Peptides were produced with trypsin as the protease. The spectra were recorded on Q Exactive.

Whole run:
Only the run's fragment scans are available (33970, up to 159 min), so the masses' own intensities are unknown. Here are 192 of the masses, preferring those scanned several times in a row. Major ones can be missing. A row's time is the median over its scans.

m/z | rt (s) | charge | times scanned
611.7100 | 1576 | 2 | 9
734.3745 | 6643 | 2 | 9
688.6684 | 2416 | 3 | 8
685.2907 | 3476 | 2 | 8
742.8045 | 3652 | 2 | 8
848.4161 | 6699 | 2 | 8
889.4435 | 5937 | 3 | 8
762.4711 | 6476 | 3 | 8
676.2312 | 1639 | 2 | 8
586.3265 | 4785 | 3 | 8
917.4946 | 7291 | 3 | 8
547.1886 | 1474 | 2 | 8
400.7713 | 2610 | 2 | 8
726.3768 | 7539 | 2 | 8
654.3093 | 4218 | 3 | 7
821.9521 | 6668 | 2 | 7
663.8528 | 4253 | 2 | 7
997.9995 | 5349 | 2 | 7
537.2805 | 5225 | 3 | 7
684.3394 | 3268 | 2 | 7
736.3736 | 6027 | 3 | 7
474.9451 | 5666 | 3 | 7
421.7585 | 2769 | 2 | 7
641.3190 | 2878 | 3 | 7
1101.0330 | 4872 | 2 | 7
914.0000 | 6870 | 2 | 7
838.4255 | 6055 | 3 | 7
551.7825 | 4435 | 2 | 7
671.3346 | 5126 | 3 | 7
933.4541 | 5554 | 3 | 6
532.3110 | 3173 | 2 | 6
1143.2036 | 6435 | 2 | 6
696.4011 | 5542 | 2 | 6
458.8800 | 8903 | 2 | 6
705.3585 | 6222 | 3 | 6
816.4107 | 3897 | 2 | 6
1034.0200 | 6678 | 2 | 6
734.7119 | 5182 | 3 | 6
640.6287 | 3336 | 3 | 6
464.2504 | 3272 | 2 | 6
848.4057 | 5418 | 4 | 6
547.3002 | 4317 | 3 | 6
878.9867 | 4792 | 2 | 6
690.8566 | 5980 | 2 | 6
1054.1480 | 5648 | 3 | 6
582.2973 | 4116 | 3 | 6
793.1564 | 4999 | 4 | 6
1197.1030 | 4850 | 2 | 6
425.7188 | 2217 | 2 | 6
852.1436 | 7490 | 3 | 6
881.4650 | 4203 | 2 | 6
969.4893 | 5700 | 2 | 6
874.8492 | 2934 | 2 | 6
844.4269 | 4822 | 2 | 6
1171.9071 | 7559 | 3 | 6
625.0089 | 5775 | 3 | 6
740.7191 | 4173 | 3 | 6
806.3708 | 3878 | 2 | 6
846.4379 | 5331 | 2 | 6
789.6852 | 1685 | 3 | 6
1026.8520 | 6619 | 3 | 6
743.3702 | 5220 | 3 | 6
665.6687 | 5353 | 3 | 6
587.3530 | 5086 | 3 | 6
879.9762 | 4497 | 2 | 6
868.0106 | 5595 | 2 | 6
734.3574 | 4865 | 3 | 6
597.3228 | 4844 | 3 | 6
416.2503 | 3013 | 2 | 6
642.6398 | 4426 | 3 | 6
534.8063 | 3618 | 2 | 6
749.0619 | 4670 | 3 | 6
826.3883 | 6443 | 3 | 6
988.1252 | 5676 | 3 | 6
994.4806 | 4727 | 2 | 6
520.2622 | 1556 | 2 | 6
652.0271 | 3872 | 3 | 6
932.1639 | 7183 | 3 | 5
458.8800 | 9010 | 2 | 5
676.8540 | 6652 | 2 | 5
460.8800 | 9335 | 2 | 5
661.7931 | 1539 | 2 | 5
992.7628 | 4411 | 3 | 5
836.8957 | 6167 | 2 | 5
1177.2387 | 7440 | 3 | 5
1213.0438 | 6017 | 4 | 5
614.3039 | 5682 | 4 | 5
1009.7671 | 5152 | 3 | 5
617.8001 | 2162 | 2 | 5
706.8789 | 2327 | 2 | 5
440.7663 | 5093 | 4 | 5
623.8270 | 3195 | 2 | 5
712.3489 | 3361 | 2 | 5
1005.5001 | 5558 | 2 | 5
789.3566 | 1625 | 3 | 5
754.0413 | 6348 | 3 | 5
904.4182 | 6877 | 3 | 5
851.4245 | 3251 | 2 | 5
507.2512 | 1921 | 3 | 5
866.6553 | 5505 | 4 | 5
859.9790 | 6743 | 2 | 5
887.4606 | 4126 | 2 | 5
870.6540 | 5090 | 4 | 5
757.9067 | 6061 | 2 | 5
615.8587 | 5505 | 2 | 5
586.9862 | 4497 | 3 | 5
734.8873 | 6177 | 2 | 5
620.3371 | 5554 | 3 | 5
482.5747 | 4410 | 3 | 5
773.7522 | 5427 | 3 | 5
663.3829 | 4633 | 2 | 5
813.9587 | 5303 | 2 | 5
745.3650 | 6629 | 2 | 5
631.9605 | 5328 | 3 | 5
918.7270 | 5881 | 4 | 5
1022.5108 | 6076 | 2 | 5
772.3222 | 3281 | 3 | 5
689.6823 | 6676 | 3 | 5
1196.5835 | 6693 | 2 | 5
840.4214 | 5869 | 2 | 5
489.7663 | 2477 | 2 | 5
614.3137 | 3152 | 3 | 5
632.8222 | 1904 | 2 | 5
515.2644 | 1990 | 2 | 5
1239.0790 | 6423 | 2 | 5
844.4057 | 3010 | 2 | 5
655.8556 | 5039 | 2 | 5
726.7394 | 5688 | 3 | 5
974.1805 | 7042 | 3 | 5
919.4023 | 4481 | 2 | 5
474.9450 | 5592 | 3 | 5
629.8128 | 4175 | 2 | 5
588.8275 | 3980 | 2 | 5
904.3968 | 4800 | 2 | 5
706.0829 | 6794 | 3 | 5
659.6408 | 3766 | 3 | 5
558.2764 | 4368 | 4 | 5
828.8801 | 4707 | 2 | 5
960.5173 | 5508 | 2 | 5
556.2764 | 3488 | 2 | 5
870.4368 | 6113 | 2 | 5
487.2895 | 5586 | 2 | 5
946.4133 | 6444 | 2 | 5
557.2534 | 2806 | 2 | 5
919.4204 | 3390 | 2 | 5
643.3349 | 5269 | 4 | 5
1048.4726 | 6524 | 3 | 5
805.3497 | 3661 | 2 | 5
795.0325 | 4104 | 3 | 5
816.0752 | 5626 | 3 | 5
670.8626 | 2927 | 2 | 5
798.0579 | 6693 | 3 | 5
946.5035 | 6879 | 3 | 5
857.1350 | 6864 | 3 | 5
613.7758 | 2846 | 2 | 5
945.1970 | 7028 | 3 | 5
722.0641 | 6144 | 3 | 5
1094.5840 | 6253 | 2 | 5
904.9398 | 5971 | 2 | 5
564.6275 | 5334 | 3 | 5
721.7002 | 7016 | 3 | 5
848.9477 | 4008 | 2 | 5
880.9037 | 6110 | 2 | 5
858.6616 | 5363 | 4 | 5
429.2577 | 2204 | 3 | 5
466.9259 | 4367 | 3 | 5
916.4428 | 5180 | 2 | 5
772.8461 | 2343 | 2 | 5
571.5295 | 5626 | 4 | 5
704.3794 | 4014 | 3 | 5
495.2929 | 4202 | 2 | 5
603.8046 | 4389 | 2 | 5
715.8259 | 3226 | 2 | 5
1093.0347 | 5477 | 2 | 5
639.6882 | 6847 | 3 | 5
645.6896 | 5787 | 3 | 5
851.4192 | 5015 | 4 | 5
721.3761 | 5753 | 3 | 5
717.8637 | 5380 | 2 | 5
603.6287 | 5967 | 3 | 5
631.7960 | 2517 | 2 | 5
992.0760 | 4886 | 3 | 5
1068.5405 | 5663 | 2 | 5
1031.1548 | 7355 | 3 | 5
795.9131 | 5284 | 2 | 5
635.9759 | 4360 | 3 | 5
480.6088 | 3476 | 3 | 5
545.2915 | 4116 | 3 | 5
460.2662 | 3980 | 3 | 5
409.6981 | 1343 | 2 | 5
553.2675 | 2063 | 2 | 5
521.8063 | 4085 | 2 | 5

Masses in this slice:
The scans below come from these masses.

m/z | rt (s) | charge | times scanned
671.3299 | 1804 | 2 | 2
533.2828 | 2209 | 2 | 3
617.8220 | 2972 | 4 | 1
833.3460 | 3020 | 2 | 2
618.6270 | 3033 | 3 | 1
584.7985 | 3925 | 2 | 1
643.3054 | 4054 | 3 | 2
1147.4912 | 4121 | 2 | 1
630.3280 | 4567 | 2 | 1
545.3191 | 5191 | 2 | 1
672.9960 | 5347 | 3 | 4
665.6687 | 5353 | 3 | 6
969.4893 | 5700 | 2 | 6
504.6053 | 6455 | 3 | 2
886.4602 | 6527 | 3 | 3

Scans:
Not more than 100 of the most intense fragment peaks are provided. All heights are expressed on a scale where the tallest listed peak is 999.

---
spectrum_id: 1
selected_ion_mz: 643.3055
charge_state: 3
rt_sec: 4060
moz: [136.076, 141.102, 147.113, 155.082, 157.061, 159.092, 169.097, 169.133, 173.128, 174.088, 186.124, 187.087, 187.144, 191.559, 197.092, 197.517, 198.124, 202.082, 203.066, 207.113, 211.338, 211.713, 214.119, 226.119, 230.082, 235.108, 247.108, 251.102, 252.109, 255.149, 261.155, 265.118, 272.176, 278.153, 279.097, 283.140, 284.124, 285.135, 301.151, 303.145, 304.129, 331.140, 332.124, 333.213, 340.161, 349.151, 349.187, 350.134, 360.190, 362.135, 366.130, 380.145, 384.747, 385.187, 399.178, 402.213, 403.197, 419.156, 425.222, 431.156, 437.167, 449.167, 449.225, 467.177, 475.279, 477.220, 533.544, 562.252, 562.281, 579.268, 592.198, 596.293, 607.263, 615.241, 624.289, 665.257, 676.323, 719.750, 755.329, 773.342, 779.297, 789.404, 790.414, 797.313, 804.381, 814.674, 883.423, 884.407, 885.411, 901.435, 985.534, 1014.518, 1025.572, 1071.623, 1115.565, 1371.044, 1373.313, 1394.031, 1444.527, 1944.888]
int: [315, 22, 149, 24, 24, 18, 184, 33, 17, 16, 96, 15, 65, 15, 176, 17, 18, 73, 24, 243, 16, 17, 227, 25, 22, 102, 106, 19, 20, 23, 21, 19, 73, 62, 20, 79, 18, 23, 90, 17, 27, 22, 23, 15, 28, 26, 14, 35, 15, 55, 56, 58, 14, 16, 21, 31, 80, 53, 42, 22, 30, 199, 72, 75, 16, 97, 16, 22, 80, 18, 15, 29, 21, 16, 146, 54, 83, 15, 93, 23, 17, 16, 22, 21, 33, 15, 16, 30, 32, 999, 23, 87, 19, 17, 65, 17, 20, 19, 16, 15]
Ion assignments: no assignments
Peptide: no confident match

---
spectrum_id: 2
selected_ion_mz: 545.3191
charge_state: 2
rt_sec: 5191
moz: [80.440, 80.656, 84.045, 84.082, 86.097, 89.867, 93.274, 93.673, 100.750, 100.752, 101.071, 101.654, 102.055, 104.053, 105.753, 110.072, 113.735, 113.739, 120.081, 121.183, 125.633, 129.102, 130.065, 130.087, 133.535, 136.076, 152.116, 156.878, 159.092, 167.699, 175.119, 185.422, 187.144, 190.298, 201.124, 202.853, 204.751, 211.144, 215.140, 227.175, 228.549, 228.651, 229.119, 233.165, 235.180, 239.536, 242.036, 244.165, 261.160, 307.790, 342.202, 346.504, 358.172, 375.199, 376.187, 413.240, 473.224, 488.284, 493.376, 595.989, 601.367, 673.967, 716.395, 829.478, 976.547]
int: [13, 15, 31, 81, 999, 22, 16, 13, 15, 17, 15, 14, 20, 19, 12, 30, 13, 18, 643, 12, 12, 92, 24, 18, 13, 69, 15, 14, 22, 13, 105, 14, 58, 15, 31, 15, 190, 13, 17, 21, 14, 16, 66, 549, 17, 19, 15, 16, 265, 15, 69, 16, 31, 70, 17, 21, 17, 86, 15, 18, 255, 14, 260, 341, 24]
Ion assignments:
84.045 → immonium E-H2O
86.097 → immonium L/I
102.055 → immonium E
120.081 → immonium F
175.119 → y1
201.124 → internal ID-CO
227.175 → internal LI
229.119 → internal ID
233.165 → a2
261.160 → b2
342.202 → internal IDL
358.172 → y3-NH3
375.199 → y3
376.187 → internal FID
413.240 → internal DLIA
488.284 → y4
601.367 → y5
716.395 → y6
829.478 → y7
976.547 → y8
Peptide: LFIDLIAER 98%

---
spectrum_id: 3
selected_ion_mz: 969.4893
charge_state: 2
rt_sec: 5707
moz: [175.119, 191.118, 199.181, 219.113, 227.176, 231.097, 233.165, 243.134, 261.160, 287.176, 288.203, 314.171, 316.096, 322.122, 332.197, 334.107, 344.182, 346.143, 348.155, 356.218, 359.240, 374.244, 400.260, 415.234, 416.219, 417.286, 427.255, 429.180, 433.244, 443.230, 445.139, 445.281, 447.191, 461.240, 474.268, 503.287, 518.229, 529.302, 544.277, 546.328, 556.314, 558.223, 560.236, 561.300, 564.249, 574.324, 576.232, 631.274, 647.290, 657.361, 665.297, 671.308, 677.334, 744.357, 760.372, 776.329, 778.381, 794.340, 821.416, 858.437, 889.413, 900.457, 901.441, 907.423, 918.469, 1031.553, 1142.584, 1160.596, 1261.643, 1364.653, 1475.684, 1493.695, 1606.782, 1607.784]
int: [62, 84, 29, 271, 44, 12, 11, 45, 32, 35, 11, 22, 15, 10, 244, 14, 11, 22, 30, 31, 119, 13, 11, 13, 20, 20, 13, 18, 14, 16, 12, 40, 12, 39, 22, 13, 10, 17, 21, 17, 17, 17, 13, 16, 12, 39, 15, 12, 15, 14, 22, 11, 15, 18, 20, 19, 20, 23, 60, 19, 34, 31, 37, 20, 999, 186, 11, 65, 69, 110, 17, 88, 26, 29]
Ion assignments:
175.119 → y1
191.118 → a2
199.181 → internal LL-CO
219.113 → b2
227.176 → internal LL
231.097 → internal TE
233.165 → internal FL-CO
243.134 → internal LE
261.160 → internal FL
288.203 → y2
316.096 → internal ECT-H2O
332.197 → b3
334.107 → internal ECT
344.182 → internal TEL
346.143 → internal LEC
348.155 → internal PYS
356.218 → internal LLE
359.240 → y3
374.244 → internal FLL
417.286 → a4
445.281 → b4
447.191 → internal LECT
474.268 → y4
503.287 → internal FLLE
544.277 → y5-NH3
546.328 → a5
556.314 → b5-H2O
560.236 → internal PPYSD
561.300 → y5
574.324 → b5
631.274 → internal PPYSDA
677.334 → b6
760.372 → b7-H2O
778.381 → b7
821.416 → y7
889.413 → b8-H2O
900.457 → y8-H2O
901.441 → y8-NH3
907.423 → b8
918.469 → y8
1031.553 → y9
1142.584 → y10-H2O
1160.596 → y10
1261.643 → y11
1364.653 → y12
1475.684 → y13-H2O
1493.695 → y13
1606.782 → y14
1607.784 → y14+i
Peptide: AFLLECTELPPYSDAIR 99%

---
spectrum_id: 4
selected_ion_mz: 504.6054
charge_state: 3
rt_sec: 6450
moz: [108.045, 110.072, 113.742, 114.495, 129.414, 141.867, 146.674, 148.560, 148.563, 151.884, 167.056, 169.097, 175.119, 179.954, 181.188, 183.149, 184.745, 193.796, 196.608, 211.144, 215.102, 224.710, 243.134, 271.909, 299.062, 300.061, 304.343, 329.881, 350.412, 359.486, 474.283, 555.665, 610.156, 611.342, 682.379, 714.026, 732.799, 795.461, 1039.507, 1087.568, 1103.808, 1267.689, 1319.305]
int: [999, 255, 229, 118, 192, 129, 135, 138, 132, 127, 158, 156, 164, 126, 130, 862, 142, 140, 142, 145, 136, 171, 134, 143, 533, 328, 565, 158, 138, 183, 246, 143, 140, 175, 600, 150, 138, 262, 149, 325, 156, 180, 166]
Ion assignments:
110.072 → immonium H
175.119 → y1
215.102 → b2
474.283 → y3
611.342 → y4
682.379 → y5
795.461 → y6
1087.568 → y8
Peptide: VDPIEYLAHWLR 99%

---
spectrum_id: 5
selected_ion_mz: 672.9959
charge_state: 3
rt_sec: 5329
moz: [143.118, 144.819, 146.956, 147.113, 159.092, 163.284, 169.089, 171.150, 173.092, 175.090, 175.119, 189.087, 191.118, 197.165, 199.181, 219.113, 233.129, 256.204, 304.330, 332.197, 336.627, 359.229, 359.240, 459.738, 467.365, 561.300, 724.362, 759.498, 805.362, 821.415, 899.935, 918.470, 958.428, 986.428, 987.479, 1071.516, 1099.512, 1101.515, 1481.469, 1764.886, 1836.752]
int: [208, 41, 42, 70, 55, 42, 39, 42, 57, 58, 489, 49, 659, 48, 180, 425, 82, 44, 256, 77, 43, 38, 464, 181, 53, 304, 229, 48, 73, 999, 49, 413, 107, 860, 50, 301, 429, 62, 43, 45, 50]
Compared with scan 3, the neutral mass is about 79.00 Da heavier. The peaks in common include scan 3's b2, b3, y1, y3, y5, y7 and y8. Moved by the same mass: that scan's b8 to 986.428.
Ion assignments:
175.119 → y1
191.118 → a2
219.113 → b2
332.197 → b3
359.240 → y3
459.738 → y8^2
561.300 → y5
724.362 → y6
821.415 → y7
899.935 → y15^2
918.470 → y8
958.428 → a8
986.428 → b8
1071.516 → a9
1099.512 → b9
Peptide: AFLLEC(+57.02)TELPPYSDAIR + a sodium ion in place of a proton (+21.982 Da) (site open) 90%

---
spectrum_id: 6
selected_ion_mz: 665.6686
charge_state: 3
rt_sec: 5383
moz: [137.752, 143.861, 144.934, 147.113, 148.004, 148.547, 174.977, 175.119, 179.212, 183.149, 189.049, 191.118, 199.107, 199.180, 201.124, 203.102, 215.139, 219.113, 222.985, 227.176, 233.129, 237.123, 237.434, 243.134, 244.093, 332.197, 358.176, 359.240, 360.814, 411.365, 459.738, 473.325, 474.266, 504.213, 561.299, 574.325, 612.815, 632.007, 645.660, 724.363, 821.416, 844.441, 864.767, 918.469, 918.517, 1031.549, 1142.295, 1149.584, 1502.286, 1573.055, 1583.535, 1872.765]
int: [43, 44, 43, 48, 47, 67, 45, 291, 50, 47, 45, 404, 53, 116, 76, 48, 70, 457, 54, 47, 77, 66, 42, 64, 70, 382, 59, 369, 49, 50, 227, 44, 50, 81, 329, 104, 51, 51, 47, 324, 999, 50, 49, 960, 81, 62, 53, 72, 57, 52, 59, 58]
Relative to scan 3, this peptide measures about 57.02 Da heavier. Recurring here: scan 3's b5, y1, y3, y4, y5, y7, y8 and y9.
Ion assignments:
175.119 → y1
191.118 → a2
199.180 → internal LL-CO
215.139 → internal LE-CO
219.113 → b2
227.176 → internal LL
243.134 → internal LE
332.197 → b3
358.176 → internal PPY
359.240 → y3
459.738 → y8^2
474.266 → y4
504.213 → internal LEC(+57.02)T
561.299 → y5
574.325 → b5
724.363 → y6
821.416 → y7
918.469 → y8
1031.549 → y9
Peptide: AFLLEC(+57.02)TELPPYSDAIR 99%

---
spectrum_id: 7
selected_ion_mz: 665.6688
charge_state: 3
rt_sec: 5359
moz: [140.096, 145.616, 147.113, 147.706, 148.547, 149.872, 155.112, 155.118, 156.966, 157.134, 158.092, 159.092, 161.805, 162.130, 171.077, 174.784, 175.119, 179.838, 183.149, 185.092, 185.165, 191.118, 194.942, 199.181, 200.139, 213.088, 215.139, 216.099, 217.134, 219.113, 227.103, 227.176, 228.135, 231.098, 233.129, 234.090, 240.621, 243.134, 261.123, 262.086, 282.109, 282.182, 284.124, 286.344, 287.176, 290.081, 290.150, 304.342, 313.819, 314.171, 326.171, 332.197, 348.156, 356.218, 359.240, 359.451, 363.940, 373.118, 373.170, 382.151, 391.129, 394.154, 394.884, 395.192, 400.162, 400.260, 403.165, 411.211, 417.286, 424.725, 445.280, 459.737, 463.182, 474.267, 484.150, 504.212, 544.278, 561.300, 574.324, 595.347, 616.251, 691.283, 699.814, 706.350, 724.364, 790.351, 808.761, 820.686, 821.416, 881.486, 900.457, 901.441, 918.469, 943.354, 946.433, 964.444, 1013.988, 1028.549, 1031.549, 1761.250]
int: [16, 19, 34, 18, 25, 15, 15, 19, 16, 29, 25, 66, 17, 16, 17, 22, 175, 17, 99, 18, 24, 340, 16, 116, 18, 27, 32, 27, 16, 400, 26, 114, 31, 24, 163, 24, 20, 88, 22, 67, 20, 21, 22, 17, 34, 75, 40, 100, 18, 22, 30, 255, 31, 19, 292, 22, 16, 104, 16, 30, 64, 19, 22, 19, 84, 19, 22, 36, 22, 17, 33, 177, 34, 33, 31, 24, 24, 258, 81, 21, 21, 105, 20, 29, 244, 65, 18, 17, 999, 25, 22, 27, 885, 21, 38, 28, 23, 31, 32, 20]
The same precursor as scan 6 and at about the same time. Shared peaks include that scan's y3, y4, y5, y6, y7, y8, y8^2 and y9.
Ion assignments:
158.092 → y1-NH3
175.119 → y1
191.118 → a2
199.181 → internal LL-CO
213.088 → internal TE-H2O
215.139 → internal LE-CO
219.113 → b2
227.176 → internal LL
231.098 → internal TE
233.129 → internal PY-CO
234.090 → internal C(+57.02)T-CO
243.134 → internal LE
261.123 → internal PY
262.086 → internal C(+57.02)T
290.081 → internal EC(+57.02)
332.197 → b3
348.156 → internal PYS
356.218 → internal LLE
359.240 → y3
373.118 → internal EC(+57.02)T-H2O
391.129 → internal EC(+57.02)T
403.165 → internal LEC(+57.02)
411.211 → y7^2
417.286 → a4
445.280 → b4
459.737 → y8^2
463.182 → internal PYSD
474.267 → y4
504.212 → internal LEC(+57.02)T
544.278 → y5-NH3
561.300 → y5
574.324 → b5
706.350 → y6-H2O
724.364 → y6
821.416 → y7
900.457 → y8-H2O
901.441 → y8-NH3
918.469 → y8
946.433 → b8-H2O
964.444 → b8
1031.549 → y9
Peptide: AFLLEC(+57.02)TELPPYSDAIR 99%

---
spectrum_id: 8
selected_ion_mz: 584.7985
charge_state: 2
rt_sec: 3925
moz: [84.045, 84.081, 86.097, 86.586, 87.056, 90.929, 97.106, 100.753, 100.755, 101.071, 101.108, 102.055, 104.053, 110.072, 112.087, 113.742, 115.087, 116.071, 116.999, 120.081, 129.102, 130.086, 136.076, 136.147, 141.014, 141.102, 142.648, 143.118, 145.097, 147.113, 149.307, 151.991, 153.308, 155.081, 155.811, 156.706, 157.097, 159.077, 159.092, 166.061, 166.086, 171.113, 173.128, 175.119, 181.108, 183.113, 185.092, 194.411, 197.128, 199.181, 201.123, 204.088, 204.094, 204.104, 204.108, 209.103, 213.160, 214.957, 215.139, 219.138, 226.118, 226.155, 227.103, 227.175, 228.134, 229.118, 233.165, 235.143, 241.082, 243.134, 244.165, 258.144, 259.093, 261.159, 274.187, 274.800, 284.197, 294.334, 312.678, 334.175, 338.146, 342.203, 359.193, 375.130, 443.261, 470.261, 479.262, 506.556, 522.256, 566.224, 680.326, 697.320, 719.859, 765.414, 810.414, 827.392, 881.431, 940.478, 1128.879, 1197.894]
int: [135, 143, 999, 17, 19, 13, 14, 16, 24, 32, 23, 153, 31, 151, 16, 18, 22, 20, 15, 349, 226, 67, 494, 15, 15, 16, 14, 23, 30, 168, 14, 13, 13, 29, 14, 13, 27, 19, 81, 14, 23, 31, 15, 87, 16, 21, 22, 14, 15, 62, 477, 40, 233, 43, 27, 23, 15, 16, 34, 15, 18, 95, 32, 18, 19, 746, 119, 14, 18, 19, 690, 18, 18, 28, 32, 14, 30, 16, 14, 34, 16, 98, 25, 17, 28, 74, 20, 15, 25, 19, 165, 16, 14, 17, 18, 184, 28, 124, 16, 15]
Ion assignments:
84.045 → immonium E-H2O
84.081 → immonium K-NH3
86.097 → immonium L/I
101.108 → immonium K
102.055 → immonium E
120.081 → immonium F
129.102 → y1-H2O
130.086 → y1-NH3
136.076 → immonium Y
147.113 → y1
159.077 → internal GT
201.123 → a2
215.139 → internal EL-CO
226.155 → y2-H2O
229.118 → b2
233.165 → internal LF-CO
243.134 → internal EL
244.165 → y2
261.159 → internal LF
342.203 → b3
359.193 → y3
522.256 → y4
680.326 → y6
827.392 → y7
940.478 → y8
Peptide: VELFGTYDPK 99%

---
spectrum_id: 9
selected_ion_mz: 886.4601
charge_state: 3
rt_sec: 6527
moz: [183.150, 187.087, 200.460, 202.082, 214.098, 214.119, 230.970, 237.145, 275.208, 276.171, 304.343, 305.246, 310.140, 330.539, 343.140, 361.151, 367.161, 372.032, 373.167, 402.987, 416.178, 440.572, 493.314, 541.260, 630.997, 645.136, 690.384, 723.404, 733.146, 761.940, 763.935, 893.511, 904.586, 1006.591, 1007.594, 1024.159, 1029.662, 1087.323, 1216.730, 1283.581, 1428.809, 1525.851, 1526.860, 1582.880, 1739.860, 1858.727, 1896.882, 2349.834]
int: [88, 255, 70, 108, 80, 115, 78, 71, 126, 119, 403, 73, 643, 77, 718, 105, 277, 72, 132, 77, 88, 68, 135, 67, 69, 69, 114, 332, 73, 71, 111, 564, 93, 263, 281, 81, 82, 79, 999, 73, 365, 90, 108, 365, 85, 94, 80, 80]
Ion assignments:
202.082 → internal SN
214.119 → internal NV
275.208 → y2
276.171 → internal FK
310.140 → internal PPD
343.140 → b3-H2O
361.151 → b3
367.161 → internal GPPD
373.167 → internal WW
416.178 → internal SNVD
493.314 → y4
723.404 → y6
893.511 → y8
1006.591 → y9
1007.594 → y9+i
1216.730 → y11
1428.809 → y13
1525.851 → y14
1526.860 → y14+i
1582.880 → y15
Peptide: SSWWSNVDLGPPDPILGITEAFKK 90%

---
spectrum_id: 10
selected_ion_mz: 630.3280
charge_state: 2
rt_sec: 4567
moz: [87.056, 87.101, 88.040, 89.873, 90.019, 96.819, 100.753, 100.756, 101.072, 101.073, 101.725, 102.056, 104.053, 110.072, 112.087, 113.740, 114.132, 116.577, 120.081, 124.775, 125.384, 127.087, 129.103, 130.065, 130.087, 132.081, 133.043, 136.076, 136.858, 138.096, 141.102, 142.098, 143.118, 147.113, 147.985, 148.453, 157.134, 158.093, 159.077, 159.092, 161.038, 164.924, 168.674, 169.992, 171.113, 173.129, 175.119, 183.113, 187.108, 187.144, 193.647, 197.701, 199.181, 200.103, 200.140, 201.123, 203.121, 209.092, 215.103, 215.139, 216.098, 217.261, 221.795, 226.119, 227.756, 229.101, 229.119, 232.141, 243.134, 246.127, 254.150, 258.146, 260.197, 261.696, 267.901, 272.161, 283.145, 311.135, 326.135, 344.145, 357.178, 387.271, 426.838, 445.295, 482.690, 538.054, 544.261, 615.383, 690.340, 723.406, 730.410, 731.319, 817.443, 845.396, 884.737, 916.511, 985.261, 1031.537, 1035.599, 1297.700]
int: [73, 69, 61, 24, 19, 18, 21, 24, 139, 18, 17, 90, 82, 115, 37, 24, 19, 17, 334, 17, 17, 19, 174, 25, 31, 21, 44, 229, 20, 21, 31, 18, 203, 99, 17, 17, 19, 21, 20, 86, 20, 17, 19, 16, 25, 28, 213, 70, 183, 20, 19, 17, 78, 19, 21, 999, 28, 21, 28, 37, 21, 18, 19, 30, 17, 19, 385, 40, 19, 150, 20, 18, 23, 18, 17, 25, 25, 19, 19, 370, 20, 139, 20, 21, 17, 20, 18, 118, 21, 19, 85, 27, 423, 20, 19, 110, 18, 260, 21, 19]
Ion assignments:
88.040 → a1
112.087 → immonium R-NH3
158.093 → y1-NH3
175.119 → y1
187.108 → internal VS
201.123 → a2
215.103 → internal DV
229.119 → b2
326.135 → b3-H2O
344.145 → b3
387.271 → y3
615.383 → y5
730.410 → y6
817.443 → y7
916.511 → y8
1031.537 → y9
Peptide: DLDVSDIDLVR 99%

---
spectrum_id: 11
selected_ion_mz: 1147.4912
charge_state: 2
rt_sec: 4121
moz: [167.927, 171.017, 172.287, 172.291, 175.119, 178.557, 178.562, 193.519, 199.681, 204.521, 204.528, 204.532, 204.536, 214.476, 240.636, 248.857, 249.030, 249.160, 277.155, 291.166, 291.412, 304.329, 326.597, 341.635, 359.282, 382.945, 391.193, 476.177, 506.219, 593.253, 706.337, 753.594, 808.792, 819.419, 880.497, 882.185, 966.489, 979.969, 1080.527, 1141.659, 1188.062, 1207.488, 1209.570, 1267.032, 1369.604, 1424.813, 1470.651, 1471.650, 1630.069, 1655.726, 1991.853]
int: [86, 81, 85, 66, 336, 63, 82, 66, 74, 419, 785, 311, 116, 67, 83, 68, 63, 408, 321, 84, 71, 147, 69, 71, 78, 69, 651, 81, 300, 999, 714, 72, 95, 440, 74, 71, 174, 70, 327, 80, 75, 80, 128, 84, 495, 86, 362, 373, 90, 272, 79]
Ion assignments:
175.119 → y1
249.160 → a2
277.155 → b2
391.193 → y3
506.219 → y4
593.253 → y5
706.337 → y6
819.419 → y7
966.489 → y8
1080.527 → y9
1209.570 → y10
1369.604 → y11
1470.651 → y12
1471.650 → y12+i
1655.726 → y14
Peptide: IYSDC(+57.02)GQTC(+57.02)ENFLLSDSER 99%

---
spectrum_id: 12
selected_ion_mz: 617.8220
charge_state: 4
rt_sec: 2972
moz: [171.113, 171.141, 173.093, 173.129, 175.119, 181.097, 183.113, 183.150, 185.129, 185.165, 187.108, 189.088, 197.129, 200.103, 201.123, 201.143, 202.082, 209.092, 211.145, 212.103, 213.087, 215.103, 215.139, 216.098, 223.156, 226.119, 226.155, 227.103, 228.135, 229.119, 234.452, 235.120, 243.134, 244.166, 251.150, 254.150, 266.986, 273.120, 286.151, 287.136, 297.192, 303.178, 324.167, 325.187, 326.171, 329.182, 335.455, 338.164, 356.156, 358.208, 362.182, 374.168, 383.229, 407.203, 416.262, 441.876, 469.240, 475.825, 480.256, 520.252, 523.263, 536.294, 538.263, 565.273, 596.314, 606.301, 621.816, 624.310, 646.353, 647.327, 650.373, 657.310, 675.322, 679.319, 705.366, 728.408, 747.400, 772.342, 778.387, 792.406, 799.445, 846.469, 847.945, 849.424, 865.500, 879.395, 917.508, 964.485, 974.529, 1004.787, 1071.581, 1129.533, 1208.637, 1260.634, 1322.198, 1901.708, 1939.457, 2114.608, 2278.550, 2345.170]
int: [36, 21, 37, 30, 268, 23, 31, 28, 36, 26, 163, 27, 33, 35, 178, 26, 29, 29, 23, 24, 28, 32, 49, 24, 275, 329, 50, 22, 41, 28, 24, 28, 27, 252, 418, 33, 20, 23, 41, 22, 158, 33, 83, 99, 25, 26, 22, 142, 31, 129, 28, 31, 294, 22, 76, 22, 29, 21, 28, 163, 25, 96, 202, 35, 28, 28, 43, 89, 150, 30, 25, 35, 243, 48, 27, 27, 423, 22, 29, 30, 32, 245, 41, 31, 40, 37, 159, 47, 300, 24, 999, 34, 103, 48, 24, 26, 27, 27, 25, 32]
Ion assignments:
171.113 → internal AV
173.093 → internal TA
173.129 → internal VT-CO
175.119 → y1
183.113 → internal VT-H2O
201.123 → internal VT
202.082 → internal NS
215.139 → internal LE-CO
223.156 → a2
226.119 → internal PGA
228.135 → internal GAV
235.120 → internal HP
243.134 → internal LE
251.150 → b2
273.120 → internal ANS
286.151 → y2-NH3
287.136 → internal TAN
303.178 → y2
325.187 → internal PGAV
329.182 → internal GAVT
338.164 → b6^2
362.182 → b3-H2O
374.168 → internal TANS
416.262 → y3
520.252 → b5-H2O
536.294 → y10^2
538.263 → b5
565.273 → b11-H2O^2
596.314 → y11-NH3^2
621.816 → b12-H2O^2
646.353 → y5
647.327 → a6
657.310 → b6-H2O
675.322 → b6
747.400 → y6
846.469 → y7
847.945 → y16^2
917.508 → y8
974.529 → y9
1071.581 → y10
1129.533 → b11-H2O
1208.637 → y11
1260.634 → b12
Peptide: HLEGTHVTANSLHPGAVTTELQR 99%

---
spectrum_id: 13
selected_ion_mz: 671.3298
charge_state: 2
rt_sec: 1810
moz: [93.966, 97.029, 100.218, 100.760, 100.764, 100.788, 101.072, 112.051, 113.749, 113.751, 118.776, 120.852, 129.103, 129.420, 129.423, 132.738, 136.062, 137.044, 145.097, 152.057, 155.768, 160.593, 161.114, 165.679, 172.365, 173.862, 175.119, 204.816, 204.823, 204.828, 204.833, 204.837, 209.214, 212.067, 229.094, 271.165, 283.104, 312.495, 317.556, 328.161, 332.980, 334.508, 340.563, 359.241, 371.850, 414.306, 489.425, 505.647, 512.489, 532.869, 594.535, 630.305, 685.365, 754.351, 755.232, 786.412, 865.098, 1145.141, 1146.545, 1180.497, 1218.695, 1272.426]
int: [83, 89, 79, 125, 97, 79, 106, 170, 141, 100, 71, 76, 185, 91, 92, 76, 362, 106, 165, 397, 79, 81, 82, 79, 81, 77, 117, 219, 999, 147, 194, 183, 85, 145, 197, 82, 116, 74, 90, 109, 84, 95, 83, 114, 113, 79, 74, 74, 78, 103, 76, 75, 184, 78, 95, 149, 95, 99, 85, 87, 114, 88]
Ion assignments:
101.072 → immonium Q
175.119 → y1
212.067 → b2-NH3
229.094 → b2
283.104 → b3-NH3
359.241 → y3
685.365 → y6
754.351 → b7
786.412 → y7
Peptide: NNAQQTPNDLAR 90%

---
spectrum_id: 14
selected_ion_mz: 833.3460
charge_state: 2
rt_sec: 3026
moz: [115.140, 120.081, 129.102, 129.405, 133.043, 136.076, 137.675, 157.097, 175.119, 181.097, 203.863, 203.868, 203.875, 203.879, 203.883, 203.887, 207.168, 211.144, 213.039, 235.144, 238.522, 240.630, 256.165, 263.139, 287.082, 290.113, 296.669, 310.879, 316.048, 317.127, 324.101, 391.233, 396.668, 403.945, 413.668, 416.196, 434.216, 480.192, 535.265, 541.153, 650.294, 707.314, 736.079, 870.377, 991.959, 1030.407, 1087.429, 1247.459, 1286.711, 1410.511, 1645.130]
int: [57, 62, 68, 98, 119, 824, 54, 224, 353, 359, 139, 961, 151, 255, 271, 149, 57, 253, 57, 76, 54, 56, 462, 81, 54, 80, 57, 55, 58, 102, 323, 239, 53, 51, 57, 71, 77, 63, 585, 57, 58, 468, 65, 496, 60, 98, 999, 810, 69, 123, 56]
Ion assignments:
129.102 → a2
133.043 → immonium C(cam)
136.076 → immonium Y
157.097 → b2
175.119 → y1
235.144 → internal VY-CO
256.165 → b3
263.139 → internal VY
324.101 → internal YC(+57.02)
434.216 → y3
480.192 → internal GVYC(+57.02)
535.265 → y4
541.153 → internal YC(+57.02)GC(+57.02)
650.294 → y5
707.314 → y6
870.377 → y7
1030.407 → y8
1087.429 → y9
1247.459 → y10
1410.511 → y11
Peptide: VGVYC(+57.02)GC(+57.02)YGDTC(+57.02)VR 99%

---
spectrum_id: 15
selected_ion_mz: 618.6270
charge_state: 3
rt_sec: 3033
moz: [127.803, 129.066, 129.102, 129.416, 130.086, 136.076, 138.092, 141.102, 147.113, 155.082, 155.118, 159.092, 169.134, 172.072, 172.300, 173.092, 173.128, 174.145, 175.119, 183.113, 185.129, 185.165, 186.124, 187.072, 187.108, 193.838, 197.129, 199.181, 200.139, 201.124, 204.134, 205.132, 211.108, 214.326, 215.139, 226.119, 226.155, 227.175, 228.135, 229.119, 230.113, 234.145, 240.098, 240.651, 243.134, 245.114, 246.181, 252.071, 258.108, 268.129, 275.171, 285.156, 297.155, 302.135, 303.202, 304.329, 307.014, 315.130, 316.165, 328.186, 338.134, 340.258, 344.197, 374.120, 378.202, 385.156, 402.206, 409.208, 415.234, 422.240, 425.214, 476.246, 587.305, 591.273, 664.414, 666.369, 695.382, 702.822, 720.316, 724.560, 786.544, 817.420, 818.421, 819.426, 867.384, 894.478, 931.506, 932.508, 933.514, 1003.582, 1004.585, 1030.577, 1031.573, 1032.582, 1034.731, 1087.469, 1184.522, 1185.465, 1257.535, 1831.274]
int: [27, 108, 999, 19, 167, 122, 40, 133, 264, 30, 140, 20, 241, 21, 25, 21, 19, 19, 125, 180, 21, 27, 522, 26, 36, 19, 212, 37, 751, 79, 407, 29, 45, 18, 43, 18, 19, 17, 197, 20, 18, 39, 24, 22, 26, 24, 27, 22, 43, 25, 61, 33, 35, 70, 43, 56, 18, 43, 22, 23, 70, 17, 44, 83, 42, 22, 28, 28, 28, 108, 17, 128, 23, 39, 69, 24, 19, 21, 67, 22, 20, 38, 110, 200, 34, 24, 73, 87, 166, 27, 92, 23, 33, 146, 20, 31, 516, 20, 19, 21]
Ion assignments:
136.076 → immonium Y
175.119 → y1
200.139 → a2
211.108 → b2-NH3
228.135 → b2
230.113 → y4-NH3^2
240.098 → internal GAE-H2O
258.108 → internal GAE
268.129 → b3-NH3
285.156 → b3
302.135 → internal ATE
315.130 → internal GAEG
476.246 → y4
591.273 → y5
720.316 → y6
867.384 → y7
1087.469 → y9
1184.522 → y10
Peptide: NLGAEGKPGYFEDATER 99%

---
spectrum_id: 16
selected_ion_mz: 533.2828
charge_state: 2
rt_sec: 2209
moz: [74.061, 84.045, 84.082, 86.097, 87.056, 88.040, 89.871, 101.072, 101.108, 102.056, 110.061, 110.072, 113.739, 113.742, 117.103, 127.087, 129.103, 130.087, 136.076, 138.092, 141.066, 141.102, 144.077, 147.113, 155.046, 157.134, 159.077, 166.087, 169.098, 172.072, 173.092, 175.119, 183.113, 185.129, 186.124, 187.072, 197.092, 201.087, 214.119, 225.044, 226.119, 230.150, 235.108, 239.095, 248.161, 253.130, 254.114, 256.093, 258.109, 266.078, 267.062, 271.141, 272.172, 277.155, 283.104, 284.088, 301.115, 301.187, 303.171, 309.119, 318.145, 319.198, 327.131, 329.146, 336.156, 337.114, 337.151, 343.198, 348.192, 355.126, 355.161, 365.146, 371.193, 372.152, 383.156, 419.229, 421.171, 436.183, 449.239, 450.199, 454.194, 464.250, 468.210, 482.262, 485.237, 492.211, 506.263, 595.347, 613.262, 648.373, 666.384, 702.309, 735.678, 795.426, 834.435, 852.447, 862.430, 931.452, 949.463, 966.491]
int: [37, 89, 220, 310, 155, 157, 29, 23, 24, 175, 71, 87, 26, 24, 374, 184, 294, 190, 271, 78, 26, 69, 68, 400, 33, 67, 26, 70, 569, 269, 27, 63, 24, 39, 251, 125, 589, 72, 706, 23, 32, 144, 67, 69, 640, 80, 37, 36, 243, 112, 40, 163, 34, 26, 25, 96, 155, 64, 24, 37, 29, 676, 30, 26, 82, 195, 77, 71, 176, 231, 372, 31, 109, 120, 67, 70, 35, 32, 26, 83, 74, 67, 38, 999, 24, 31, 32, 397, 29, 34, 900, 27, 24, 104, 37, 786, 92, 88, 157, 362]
Ion assignments:
74.061 → immonium T
84.045 → immonium E-H2O
84.082 → immonium K-NH3
86.097 → immonium L/I
87.056 → immonium N
101.108 → immonium K
102.056 → immonium E
129.103 → y1-H2O
130.087 → y1-NH3
136.076 → immonium Y
144.077 → internal NG-CO
147.113 → y1
157.134 → internal AI-CO
159.077 → internal GE-CO
172.072 → internal NG
173.092 → internal AT
185.129 → internal AI
186.124 → a2
187.072 → internal GE
197.092 → b2-NH3
201.087 → internal EA
214.119 → b2
230.150 → y2-H2O
235.108 → internal YA
248.161 → y2
253.130 → b3-H2O
254.114 → b3-NH3
258.109 → internal GEA
271.141 → b3
277.155 → internal IY
283.104 → internal NGE-H2O
301.115 → internal NGE
301.187 → y3-H2O
318.145 → internal YAT-H2O
319.198 → y3
336.156 → internal YAT
348.192 → internal AIY
371.193 → internal GEAI
372.152 → internal NGEA
383.156 → b4-NH3
419.229 → internal AIYA
449.239 → internal IYAT
454.194 → b5-NH3
464.250 → y4-H2O
482.262 → y4
595.347 → y5
648.373 → y6-H2O
666.384 → y6
795.426 → y7
834.435 → y8-H2O
852.447 → y8
949.463 → y9-NH3
966.491 → y9
Peptide: VNGEAIYATK 99%

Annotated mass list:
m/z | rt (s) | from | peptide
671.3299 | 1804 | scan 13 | NNAQQTPNDLAR
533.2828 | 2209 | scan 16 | VNGEAIYATK
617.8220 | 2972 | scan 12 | HLEGTHVTANSLHPGAVTTELQR
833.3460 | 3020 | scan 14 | VGVYC(+57.02)GC(+57.02)YGDTC(+57.02)VR
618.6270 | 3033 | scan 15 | NLGAEGKPGYFEDATER
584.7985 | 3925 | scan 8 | VELFGTYDPK
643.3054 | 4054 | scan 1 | unassigned
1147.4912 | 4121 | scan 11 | IYSDC(+57.02)GQTC(+57.02)ENFLLSDSER
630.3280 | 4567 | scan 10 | DLDVSDIDLVR
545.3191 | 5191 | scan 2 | LFIDLIAER
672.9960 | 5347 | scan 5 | AFLLEC(+57.02)TELPPYSDAIR and a sodium ion in place of a proton (+21.982 Da), position not fixed by the fragments
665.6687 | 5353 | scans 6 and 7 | AFLLEC(+57.02)TELPPYSDAIR
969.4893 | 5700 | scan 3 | AFLLECTELPPYSDAIR
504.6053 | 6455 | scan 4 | VDPIEYLAHWLR
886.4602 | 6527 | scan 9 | SSWWSNVDLGPPDPILGITEAFKK